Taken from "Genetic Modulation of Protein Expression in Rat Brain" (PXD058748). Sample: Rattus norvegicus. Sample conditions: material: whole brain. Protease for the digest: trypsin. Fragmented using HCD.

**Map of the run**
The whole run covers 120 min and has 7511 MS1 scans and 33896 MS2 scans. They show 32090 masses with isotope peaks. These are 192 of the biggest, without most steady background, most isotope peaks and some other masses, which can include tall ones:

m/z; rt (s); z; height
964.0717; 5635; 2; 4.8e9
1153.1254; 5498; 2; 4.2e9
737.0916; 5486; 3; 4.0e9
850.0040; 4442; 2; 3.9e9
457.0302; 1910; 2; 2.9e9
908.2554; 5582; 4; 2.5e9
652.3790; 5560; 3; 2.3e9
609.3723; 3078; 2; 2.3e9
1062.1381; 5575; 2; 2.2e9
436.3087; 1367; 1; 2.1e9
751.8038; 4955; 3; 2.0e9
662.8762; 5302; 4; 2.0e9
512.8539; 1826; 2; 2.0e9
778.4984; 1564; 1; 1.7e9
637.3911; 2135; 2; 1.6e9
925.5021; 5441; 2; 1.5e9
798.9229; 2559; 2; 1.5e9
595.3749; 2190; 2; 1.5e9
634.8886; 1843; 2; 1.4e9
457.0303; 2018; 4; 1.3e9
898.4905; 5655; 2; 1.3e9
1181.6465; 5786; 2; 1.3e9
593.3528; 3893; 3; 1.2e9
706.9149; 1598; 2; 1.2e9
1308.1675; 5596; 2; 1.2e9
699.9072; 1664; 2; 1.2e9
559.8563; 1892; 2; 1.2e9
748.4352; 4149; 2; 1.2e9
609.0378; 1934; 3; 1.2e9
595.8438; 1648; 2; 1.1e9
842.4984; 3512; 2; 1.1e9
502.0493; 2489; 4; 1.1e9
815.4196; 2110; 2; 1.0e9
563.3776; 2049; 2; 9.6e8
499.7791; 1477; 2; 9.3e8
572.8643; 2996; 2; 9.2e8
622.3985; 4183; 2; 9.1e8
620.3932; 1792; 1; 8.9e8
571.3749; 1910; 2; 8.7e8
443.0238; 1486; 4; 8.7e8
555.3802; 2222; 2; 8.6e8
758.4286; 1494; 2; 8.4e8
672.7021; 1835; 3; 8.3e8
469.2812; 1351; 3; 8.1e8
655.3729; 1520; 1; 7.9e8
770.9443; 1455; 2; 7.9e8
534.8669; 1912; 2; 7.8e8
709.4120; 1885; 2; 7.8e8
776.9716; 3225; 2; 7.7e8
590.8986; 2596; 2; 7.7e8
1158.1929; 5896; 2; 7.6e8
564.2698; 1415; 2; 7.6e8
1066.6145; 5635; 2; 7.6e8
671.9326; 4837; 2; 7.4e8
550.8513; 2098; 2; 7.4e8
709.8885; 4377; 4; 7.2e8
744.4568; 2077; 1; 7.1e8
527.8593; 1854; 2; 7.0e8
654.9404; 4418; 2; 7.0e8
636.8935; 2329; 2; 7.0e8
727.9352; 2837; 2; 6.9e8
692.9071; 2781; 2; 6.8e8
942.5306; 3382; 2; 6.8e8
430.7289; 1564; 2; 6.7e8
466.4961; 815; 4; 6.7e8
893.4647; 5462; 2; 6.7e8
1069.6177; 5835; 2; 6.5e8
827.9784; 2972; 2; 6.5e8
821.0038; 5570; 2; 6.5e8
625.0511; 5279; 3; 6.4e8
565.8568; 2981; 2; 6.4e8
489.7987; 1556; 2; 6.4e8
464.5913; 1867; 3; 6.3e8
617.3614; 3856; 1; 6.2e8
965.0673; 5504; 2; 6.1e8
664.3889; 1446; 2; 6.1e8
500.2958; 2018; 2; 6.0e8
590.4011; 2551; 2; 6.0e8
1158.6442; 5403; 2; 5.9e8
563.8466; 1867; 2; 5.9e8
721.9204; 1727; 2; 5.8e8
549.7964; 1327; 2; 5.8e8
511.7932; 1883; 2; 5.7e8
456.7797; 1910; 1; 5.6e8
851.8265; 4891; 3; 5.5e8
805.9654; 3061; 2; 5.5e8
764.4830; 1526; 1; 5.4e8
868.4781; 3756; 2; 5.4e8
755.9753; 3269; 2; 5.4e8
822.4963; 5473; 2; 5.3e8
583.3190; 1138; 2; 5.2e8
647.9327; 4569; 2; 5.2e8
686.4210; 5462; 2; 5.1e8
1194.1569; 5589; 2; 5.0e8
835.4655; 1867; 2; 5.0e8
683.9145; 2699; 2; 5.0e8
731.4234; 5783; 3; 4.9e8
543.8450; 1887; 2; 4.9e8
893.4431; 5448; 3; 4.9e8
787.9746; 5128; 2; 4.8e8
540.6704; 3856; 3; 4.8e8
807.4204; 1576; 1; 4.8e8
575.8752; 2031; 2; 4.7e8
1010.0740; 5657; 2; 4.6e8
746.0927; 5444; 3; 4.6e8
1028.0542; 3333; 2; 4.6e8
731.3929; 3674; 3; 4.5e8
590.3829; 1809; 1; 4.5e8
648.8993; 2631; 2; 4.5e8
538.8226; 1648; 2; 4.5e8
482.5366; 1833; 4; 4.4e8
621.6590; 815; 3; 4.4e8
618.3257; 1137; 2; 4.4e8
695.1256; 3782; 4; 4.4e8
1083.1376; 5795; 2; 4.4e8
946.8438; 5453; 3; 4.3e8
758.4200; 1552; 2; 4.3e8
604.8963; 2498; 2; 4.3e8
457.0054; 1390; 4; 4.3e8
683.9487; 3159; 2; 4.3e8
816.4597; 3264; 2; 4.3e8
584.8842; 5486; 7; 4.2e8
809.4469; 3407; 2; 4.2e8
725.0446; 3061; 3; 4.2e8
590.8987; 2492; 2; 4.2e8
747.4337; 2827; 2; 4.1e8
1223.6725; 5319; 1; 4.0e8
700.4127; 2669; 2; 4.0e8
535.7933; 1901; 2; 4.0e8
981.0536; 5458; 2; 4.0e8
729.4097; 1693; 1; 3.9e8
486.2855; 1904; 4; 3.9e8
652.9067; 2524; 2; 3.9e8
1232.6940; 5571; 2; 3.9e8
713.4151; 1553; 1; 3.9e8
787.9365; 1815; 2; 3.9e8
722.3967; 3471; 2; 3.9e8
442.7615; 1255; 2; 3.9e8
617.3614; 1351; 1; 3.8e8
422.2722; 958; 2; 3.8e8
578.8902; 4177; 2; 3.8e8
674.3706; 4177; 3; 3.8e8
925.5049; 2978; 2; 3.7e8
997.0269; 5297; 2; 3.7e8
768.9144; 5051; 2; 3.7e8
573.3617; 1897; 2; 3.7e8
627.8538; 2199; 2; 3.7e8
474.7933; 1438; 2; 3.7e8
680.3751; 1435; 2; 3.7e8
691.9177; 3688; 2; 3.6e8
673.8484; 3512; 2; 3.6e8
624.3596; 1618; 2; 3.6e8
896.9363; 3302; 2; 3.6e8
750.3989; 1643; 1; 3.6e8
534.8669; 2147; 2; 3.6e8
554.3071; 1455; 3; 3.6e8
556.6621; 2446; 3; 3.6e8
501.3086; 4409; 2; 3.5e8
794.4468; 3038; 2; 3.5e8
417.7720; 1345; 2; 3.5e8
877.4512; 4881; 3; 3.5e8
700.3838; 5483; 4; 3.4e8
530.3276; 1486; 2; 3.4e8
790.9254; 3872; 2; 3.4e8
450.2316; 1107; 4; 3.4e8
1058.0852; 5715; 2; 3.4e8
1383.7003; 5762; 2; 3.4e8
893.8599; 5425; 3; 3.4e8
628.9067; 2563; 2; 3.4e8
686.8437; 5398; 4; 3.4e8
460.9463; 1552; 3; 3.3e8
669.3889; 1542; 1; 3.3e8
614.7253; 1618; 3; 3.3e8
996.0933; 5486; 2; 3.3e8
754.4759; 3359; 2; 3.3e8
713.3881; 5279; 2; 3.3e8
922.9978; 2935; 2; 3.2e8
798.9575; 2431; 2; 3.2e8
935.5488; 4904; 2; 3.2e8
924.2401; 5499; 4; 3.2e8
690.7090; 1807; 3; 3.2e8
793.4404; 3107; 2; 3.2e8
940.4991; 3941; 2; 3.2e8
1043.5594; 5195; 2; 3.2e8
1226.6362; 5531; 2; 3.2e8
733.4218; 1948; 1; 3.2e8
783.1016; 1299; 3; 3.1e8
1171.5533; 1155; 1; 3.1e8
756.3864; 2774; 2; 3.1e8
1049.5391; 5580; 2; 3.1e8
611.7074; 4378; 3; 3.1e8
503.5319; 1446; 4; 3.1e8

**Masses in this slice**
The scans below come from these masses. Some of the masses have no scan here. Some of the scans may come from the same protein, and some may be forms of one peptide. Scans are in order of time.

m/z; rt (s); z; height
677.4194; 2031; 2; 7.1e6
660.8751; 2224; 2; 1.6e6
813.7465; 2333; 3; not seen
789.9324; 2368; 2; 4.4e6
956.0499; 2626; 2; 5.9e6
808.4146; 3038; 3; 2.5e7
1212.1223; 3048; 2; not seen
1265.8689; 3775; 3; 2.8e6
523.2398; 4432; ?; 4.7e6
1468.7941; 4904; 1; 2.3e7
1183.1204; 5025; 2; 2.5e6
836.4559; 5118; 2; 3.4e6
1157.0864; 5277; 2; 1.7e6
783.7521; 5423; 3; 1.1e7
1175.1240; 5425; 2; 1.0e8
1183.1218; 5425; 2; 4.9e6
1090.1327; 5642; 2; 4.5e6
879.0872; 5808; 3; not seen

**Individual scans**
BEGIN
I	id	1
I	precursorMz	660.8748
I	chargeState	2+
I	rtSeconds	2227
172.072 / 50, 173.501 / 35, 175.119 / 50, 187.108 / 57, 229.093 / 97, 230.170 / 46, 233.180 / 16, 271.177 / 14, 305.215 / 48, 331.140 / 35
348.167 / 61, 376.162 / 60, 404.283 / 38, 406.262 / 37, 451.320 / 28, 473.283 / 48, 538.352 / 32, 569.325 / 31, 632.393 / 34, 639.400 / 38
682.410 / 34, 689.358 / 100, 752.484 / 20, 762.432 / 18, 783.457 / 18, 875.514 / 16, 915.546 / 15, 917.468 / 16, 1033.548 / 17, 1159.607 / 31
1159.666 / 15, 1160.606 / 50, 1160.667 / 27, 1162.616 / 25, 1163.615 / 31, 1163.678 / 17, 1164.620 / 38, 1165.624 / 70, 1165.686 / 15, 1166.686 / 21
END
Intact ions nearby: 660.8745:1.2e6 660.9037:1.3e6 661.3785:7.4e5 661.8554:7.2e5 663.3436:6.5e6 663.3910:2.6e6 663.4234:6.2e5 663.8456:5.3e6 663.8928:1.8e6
ID: [+304.2071]-VLDSEGQLR
Estimated probability: 99%
Lower-ranked matches: -
Peak labels: y1 175.119, y2-NH3 271.177, tag ion 305.215, b1 404.283, y4 473.283, b3 632.393, y6 689.358, y8 917.468, b7 1033.548

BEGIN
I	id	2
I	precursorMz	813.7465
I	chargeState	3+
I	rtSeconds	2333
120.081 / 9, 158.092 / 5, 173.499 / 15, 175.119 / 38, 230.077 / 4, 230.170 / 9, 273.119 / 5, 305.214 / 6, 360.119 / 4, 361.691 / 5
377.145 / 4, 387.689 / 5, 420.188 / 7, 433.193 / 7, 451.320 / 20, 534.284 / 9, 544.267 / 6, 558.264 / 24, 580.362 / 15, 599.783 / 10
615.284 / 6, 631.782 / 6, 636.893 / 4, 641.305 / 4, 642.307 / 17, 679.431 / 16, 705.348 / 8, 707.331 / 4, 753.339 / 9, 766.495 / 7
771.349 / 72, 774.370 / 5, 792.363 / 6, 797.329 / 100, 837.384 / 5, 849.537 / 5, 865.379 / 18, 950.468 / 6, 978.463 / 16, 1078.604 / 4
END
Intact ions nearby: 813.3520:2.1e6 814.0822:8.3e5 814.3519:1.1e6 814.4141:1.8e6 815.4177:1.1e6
ID: [+304.2071]-NDGNC[+57.0215]IHM[+15.9949]VDNGIVEK[+304.2071]
Estimated probability: 99%
Lower-ranked matches: -
Peak labels: tag ion 305.214, y1 451.320, b2 534.284, b7++ 558.264, y2 580.362, b8++ 631.782, y3 679.431, b4 705.348, a5 837.384, y5 849.537, b5 865.379, a6 950.468, b6 978.463, y7 1078.604

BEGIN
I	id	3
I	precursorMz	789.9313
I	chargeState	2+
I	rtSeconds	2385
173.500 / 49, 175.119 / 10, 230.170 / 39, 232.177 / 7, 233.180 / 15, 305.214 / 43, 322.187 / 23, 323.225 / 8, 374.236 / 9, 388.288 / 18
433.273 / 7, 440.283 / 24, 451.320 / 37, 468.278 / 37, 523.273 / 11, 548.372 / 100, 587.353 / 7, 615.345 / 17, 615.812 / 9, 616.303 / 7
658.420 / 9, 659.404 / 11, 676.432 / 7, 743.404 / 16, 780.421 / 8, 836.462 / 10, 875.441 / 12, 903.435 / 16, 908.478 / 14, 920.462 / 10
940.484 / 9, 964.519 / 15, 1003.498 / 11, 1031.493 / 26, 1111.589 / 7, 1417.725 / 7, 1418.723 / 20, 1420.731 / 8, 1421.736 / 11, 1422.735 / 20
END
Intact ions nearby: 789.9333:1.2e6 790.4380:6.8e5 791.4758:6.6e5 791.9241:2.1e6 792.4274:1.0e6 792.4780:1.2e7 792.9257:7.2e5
ID: [+304.2071]-YFQC[+57.0215]QPK[+304.2071]
Estimated probability: 99%
Lower-ranked matches: -
Peak labels: tag ion 305.214, a1 440.283, y1 451.320, b1 468.278, y2 548.372, a2 587.353, b2 615.345, y3-H2O 658.420, y3-NH3 659.404, y3 676.432, b3 743.404, y4 836.462, a4 875.441, b4 903.435, y5 964.519, a5 1003.498, b5 1031.493, y6 1111.589

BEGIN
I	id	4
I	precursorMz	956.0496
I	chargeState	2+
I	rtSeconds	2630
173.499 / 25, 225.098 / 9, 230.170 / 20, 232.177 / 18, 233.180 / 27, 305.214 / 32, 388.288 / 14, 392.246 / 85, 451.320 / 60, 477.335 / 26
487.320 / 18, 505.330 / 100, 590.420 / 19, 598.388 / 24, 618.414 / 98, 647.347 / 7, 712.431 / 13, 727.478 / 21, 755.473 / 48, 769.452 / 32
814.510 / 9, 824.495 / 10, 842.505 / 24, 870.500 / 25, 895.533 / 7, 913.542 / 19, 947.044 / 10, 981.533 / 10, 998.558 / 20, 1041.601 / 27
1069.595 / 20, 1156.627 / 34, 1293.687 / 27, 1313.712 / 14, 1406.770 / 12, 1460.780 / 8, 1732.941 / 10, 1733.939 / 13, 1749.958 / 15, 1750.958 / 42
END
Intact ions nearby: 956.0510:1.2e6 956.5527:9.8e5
ID: [+304.2071]-SIIHSAQTGNFK[+304.2071]
Estimated probability: 99%
Lower-ranked matches: -
Peak labels: internal-HS 225.098, tag ion 305.214, b1 392.246, y1 451.320, a2 477.335, b2-H2O 487.320, b2 505.330, a3 590.420, y2 598.388, b3 618.414, y9++ 647.347, y3 712.431, a4 727.478, b4 755.473, y4 769.452, a5 814.510, b5-H2O 824.495, b5 842.505, y5 870.500, b6-H2O 895.533, b6 913.542, parent-H2O++ 947.044, y6-NH3 981.533, y6 998.558, b7 1041.601, y7 1069.595, y8 1156.627, y9 1293.687, b10 1313.712, y10 1406.770, b11 1460.780

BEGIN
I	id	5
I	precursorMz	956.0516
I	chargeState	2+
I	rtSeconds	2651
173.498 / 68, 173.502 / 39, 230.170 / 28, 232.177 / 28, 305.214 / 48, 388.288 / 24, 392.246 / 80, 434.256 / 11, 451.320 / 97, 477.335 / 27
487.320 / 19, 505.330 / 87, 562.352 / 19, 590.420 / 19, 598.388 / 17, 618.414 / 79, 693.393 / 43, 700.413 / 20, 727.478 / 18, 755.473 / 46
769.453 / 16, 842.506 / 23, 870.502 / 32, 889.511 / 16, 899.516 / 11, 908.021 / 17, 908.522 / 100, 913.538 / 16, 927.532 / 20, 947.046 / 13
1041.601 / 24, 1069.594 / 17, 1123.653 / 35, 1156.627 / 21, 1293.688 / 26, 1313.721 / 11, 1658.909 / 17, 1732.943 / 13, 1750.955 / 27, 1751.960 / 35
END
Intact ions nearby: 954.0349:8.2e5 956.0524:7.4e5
Same precursor as scan 4 and at about the same time. The peaks in common include scan 4's b10, y1, y2, y4, y5, y7, y8 and y9.
ID: [+304.2071]-SIIHSAQTGNFK[+304.2071]
Estimated probability: 99%
Lower-ranked matches: -
Peak labels: tag ion 305.214, b1 392.246, y1 451.320, a2 477.335, b2-H2O 487.320, b2 505.330, a3 590.420, y2 598.388, b3 618.414, a4 727.478, b4 755.473, y4 769.453, b5 842.506, y5 870.502, b6 913.538, parent-H2O++ 947.046, b7 1041.601, y7 1069.594, y8 1156.627, y9 1293.688, b10 1313.721

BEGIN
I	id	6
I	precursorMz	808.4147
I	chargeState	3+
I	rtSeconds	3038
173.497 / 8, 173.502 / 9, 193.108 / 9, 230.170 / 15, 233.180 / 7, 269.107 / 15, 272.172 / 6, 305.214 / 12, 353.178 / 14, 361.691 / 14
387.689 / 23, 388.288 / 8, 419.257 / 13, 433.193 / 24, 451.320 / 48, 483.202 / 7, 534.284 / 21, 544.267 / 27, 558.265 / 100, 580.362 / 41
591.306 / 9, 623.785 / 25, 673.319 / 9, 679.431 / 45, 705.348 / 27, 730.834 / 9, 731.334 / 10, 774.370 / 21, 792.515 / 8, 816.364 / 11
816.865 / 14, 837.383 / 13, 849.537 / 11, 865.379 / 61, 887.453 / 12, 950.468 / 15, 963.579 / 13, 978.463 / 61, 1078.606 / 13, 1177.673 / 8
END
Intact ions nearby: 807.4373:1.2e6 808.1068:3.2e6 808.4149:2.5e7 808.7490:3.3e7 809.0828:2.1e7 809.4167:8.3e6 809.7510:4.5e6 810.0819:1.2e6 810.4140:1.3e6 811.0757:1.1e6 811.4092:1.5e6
Relative to scan 2, the neutral mass is about 16.00 Da lighter. Shared peaks include that scan's b5, b6, b7++, y1, y2, y3, y5 and y7. Shifted by that mass, divided by the ion's charge: that scan's b8++ to 623.785.
ID: [+304.2071]-NDGNC[+57.0215]IHMVDNGIVEK[+304.2071]
Estimated probability: 99%
Lower-ranked matches: -
Peak labels: internal-HM 269.107, tag ion 305.214, b1 419.257, y1 451.320, internal-HMVD 483.202, b2 534.284, b7++ 558.265, y2 580.362, b3 591.306, b8++ 623.785, b9++ 673.319, y3 679.431, b4 705.348, b10++ 730.834, b10++ 13C 731.334, y4 792.515, b12++ 816.364, b12++ 13C 816.865, a5 837.383, y5 849.537, b5 865.379, a6 950.468, y6 963.579, b6 978.463, y7 1078.606, y8 1177.673

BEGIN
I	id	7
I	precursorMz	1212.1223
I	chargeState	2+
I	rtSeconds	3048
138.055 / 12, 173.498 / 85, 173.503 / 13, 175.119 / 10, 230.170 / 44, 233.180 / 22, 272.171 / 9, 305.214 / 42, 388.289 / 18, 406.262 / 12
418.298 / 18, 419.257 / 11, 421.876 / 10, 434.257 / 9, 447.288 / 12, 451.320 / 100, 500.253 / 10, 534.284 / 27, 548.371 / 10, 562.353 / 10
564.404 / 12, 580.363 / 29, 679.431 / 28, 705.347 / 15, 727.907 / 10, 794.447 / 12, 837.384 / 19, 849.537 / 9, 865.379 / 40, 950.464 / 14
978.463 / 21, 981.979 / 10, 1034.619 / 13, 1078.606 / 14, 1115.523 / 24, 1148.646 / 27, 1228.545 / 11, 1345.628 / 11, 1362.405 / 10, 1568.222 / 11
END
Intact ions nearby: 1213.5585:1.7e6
Same neutral mass as scan 6, at another charge and at about the same time. Shared peaks include that scan's b4, b5, b6, y1, y2, y3, y5 and y7.
ID: [+304.2071]-NDGNC[+57.0215]IHMVDNGIVEK[+304.2071]
Estimated probability: 99%
Lower-ranked matches: -
Peak labels: tag ion 305.214, b1 419.257, y1 451.320, b2 534.284, y2-H2O 562.353, y2 580.363, y3 679.431, b4 705.347, a5 837.384, y5 849.537, b5 865.379, a6 950.464, b6 978.463, y7 1078.606, b7 1115.523, b8-H2O 1228.545, b9 1345.628

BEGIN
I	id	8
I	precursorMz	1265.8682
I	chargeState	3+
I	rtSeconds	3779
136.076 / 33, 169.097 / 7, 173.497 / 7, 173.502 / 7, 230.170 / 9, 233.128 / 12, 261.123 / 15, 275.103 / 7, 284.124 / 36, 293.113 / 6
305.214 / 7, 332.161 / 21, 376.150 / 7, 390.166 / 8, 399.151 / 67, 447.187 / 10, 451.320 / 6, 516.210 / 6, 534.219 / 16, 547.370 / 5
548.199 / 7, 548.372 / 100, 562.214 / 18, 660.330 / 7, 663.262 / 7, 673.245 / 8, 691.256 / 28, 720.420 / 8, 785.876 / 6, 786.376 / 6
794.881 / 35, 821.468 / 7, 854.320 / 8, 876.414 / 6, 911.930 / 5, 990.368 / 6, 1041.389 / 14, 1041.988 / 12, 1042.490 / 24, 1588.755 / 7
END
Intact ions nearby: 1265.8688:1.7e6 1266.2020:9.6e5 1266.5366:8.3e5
ID: [+42.0106]-SYPADDYESETAYDPYAYPGDYDM[+15.9949]HTGDPK[+304.2071]
Estimated probability: 90%
Lower-ranked matches: -
Peak labels: imm Y 136.076, b2-H2O 275.103, internal-PAD 284.124, b2 293.113, tag ion 305.214, internal-YPA 332.161, internal-YDP 376.150, b3 390.166, internal-PADD 399.151, internal-YPAD 447.187, y1 451.320, internal-PGDYD 548.199, y2 548.372, internal-PADDY 562.214, a6 663.262, b6-H2O 673.245, b6 691.256, y4 720.420, y5 821.468, b7 854.320, y12-CH4SO 1588.755

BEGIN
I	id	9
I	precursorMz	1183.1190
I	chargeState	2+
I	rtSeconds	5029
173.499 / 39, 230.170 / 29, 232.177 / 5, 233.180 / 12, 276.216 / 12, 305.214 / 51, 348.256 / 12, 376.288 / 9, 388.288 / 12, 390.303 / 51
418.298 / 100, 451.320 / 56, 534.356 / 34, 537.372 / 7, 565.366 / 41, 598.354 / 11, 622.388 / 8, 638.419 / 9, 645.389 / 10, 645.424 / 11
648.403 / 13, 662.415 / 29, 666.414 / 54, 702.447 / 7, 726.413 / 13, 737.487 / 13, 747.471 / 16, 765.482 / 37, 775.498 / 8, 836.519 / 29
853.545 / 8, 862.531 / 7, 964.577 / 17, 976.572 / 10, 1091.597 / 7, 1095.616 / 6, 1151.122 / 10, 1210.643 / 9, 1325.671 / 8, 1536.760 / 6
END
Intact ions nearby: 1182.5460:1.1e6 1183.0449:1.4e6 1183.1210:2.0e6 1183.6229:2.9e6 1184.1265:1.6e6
ID: [+304.2071]-IFTVAQMDDNSIQM[+15.9949]K[+304.2071]
Estimated probability: 99%
Lower-ranked matches: -
Peak labels: tag ion 305.214, a1 390.303, b1 418.298, y1 451.320, y2-CH4SO 534.356, a2 537.372, b2 565.366, y2 598.354, a3 638.419, b3-H2O 648.403, y3-CH4SO 662.415, b3 666.414, y3 726.413, a4 737.487, b4-H2O 747.471, b4 765.482, y4-CH4SO 775.498, b5 836.519, y5-CH4SO 862.531, b6 964.577, y6-CH4SO 976.572, y7-CH4SO 1091.597, b7 1095.616, parent-CH4SO++ 1151.122, b8 1210.643, b9 1325.671, y11-CH4SO 1536.760

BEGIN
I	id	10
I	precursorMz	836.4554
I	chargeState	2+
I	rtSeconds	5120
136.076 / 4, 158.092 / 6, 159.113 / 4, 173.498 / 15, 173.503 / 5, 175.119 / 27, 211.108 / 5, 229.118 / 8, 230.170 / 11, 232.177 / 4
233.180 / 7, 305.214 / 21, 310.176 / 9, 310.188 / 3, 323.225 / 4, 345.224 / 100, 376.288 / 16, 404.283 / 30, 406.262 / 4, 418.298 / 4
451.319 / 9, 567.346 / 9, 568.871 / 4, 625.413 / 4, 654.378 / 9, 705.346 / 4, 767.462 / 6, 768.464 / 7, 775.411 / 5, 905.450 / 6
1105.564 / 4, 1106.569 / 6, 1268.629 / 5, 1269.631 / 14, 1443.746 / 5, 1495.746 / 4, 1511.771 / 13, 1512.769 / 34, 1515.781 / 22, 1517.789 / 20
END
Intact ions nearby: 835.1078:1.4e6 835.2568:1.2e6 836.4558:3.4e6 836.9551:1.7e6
ID: [+304.2071]-VYSIMGGSIDGLR
Estimated probability: 99%
Lower-ranked matches: -
Peak labels: imm Y 136.076, y1-NH3 158.092, y1 175.119, internal-ID 229.118, tag ion 305.214, y3 345.224, a1 376.288, b1 404.283, b2 567.346, b3 654.378, b4 767.462, y9 905.450, y11 1105.564, y12 1268.629

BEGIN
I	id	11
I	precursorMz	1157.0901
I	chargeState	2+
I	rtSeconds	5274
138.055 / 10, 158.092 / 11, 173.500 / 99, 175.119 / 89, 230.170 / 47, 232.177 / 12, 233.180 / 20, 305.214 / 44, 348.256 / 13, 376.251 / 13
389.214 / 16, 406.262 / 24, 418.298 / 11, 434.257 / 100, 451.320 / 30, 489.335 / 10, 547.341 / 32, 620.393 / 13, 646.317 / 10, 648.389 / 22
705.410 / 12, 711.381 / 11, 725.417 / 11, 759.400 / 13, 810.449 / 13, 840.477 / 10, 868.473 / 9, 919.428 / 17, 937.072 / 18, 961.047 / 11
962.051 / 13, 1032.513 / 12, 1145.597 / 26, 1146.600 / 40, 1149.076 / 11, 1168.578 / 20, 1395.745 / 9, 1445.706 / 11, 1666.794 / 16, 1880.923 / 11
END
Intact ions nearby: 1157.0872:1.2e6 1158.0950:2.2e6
ID: [+304.2071]-ELTGYNADLIC[+57.0215]LQEVDR
Estimated probability: 99%
Lower-ranked matches: -
Peak labels: y1-NH3 158.092, y1 175.119, tag ion 305.214, y3 389.214, a1 406.262, b1 434.257, b2 547.341, a3 620.393, y5 646.317, b3 648.389, b4 705.410, y6 759.400, a5 840.477, b5 868.473, y7 919.428, y8 1032.513, y9 1145.597, b8 1168.578, y12 1445.706

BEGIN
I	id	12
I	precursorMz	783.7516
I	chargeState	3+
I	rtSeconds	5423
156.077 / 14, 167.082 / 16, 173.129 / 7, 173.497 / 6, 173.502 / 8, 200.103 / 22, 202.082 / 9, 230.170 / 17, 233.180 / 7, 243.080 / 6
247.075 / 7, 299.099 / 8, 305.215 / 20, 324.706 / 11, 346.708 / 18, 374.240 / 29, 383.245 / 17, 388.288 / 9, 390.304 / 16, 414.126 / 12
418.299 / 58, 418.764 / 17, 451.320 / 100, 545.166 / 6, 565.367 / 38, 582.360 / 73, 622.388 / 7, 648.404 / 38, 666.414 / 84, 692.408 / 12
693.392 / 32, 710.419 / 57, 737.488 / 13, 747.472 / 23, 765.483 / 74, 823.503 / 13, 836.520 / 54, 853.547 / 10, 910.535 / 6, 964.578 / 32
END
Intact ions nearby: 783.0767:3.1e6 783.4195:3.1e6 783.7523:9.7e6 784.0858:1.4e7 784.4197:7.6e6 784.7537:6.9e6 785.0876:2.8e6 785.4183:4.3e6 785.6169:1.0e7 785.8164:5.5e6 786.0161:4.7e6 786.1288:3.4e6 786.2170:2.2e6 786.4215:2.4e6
Against scan 9, the neutral mass is about 15.99 Da lighter. Recurring here: scan 9's b1, b2, b3, b4, b5, b6 and y1. Shifted by that mass: that scan's y2 to 582.360, y3 to 710.419.
ID: [+304.2071]-IFTVAQMDDNSIQMK[+304.2071]
Estimated probability: 99%
Lower-ranked matches: -
Peak labels: internal-AQ 200.103, internal-NS 202.082, internal-MD 247.075, tag ion 305.215, a1 390.304, b1 418.299, y1 451.320, b2 565.367, y2 582.360, b3-H2O 648.404, b3 666.414, y3-H2O 692.408, y3-NH3 693.392, y3 710.419, a4 737.488, b4-H2O 747.472, b4 765.483, y4 823.503, b5 836.520, y5 910.535, b6 964.578

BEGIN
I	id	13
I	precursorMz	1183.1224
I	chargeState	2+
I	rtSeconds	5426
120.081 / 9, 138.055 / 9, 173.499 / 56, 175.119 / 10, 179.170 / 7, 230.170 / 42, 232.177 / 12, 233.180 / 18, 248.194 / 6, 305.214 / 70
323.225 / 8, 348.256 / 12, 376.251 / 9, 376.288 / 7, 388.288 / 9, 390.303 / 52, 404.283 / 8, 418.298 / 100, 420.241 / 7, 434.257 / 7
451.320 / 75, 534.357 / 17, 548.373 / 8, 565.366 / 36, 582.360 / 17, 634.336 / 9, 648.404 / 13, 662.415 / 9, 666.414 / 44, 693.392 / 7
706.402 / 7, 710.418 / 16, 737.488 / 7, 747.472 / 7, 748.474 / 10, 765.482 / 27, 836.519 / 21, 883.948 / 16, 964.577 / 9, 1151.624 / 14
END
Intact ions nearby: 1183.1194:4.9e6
The same precursor as scan 9, but 7 min later. A modification may sit on another residue here, which would move the fragments between the two sites. The peaks in common include that scan's b1, b2, b3, b4, b5, b6 and y1.
ID: [+304.2071]-IFTVAQM[+15.9949]DDNSIQMK[+304.2071]
Estimated probability: 99%
Lower-ranked matches: -
Peak labels: imm F 120.081, tag ion 305.214, a1 390.303, b1 418.298, y1 451.320, b2 565.366, y2 582.360, b3-H2O 648.404, b3 666.414, y3-NH3 693.392, y3 710.418, a4 737.488, b4-H2O 747.472, b4 765.482, b5 836.519, b6 964.577

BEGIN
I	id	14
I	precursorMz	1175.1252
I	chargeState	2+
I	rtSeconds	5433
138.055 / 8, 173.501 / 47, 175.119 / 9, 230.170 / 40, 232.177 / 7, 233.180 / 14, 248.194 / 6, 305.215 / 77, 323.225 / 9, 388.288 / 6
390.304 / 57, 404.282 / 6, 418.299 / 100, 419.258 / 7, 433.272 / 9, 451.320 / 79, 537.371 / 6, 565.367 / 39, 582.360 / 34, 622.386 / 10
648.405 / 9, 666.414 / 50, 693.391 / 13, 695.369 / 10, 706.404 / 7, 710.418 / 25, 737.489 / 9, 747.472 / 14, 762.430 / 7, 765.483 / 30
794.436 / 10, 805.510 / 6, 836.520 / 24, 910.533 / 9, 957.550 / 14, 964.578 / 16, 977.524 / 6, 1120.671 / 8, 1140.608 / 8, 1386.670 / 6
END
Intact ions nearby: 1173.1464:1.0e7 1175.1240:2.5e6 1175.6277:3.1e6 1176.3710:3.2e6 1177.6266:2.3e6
The same neutral mass as scan 12, at another charge and at about the same time. The peaks in common include scan 12's b3, b4, b5, b6, y1, y2, y3 and y5.
ID: [+304.2071]-IFTVAQMDDNSIQMK[+304.2071]
Estimated probability: 99%
Lower-ranked matches: -
Peak labels: tag ion 305.215, a1 390.304, b1 418.299, y1 451.320, a2 537.371, b2 565.367, y2 582.360, b3-H2O 648.405, b3 666.414, y3-NH3 693.391, y3 710.418, a4 737.489, b4-H2O 747.472, b4 765.483, b5 836.520, y5 910.533, b6 964.578

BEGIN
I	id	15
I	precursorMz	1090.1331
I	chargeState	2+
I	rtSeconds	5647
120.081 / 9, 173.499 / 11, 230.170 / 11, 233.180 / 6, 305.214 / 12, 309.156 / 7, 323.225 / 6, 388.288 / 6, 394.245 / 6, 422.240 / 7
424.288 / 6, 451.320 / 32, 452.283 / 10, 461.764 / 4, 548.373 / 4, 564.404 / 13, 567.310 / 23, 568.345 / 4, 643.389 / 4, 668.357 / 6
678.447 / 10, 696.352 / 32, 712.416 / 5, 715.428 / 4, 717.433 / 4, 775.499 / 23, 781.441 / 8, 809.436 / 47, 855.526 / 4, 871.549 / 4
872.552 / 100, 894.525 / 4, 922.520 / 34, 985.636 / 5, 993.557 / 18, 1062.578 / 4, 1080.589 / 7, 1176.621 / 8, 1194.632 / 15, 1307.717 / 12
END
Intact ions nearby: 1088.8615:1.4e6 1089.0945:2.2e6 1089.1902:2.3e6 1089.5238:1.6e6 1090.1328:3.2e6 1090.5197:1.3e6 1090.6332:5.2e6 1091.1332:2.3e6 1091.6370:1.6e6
ID: [+304.2071]-FDELIASNLPPNLK[+304.2071]
Estimated probability: 99%
Lower-ranked matches: -
Peak labels: imm F 120.081, tag ion 305.214, internal-PPN 309.156, internal-NLPP 422.240, a1 424.288, y1 451.320, b1 452.283, y2 564.404, b2 567.310, a3 668.357, y3 678.447, b3 696.352, y4 775.499, a4 781.441, b4 809.436, y5-NH3 855.526, y5 872.552, a5 894.525, b5 922.520, y6 985.636, b6 993.557, b7-H2O 1062.578, b7 1080.589, b8-H2O 1176.621, b8 1194.632, b9 1307.717

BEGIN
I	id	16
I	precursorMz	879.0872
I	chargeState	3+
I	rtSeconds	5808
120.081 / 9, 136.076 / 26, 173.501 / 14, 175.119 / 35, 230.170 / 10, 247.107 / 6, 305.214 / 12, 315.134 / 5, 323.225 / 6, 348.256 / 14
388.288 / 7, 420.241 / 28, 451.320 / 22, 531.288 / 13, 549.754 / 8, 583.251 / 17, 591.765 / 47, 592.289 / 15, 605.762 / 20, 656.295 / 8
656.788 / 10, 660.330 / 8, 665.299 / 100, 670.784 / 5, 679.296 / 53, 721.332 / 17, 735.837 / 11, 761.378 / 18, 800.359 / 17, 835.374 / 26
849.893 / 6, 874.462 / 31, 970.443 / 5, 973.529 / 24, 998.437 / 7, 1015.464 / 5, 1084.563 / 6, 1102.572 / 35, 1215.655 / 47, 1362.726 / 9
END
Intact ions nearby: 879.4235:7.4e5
ID: [+304.2071]-NGDENYM[+15.9949]EFLEVLTEQLDR
Estimated probability: 99%
Lower-ranked matches: -
Peak labels: imm F 120.081, imm Y 136.076, y1 175.119, tag ion 305.214, y4 531.288, y5 660.330, y6 761.378, y7 874.462, y8 973.529, y9-H2O 1084.563, y9 1102.572, y10 1215.655, y11 1362.726

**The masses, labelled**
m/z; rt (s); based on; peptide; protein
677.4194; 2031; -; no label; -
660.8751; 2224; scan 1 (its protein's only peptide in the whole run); [+304.2071]-VLDSEGQLR; Emilin1 (rests on one peptide)
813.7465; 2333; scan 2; [+304.2071]-NDGNC[+57.0215]IHM[+15.9949]VDNGIVEK[+304.2071]; Rap1gds1
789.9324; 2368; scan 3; [+304.2071]-YFQC[+57.0215]QPK[+304.2071]; Rsn
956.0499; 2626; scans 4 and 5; [+304.2071]-SIIHSAQTGNFK[+304.2071]; Atp5mg
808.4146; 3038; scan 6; [+304.2071]-NDGNC[+57.0215]IHMVDNGIVEK[+304.2071]; Rap1gds1
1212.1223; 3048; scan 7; [+304.2071]-NDGNC[+57.0215]IHMVDNGIVEK[+304.2071]; Rap1gds1
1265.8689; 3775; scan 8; [+42.0106]-SYPADDYESETAYDPYAYPGDYDM[+15.9949]HTGDPK[+304.2071]; Eif3l
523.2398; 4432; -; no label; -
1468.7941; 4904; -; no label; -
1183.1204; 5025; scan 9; [+304.2071]-IFTVAQMDDNSIQM[+15.9949]K[+304.2071]; Slc12a5 (or a close relative)
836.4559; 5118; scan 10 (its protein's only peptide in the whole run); [+304.2071]-VYSIMGGSIDGLR; Sec31a (rests on one peptide)
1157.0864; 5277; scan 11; [+304.2071]-ELTGYNADLIC[+57.0215]LQEVDR; Pde12
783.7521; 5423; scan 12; [+304.2071]-IFTVAQMDDNSIQMK[+304.2071]; Slc12a5 (or a close relative)
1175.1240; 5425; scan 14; [+304.2071]-IFTVAQMDDNSIQMK[+304.2071]; Slc12a5 (or a close relative)
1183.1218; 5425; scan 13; [+304.2071]-IFTVAQM[+15.9949]DDNSIQMK[+304.2071]; Slc12a5 (or a close relative)
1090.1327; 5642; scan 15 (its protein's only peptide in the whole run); [+304.2071]-FDELIASNLPPNLK[+304.2071]; Large ribosomal subunit protein mL50 (A0A8I6AF38) (rests on one peptide)
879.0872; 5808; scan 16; [+304.2071]-NGDENYM[+15.9949]EFLEVLTEQLDR; Slc12a5

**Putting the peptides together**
- Scans 9, 12, 13, 14 and 16: 2 peptides of Solute carrier family 12 member 5 (Slc12a5, Q63633). These scans cover residues 881-895 and 1105-1123 of its 1139 residues. 1 of the peptides could also come from a close relative.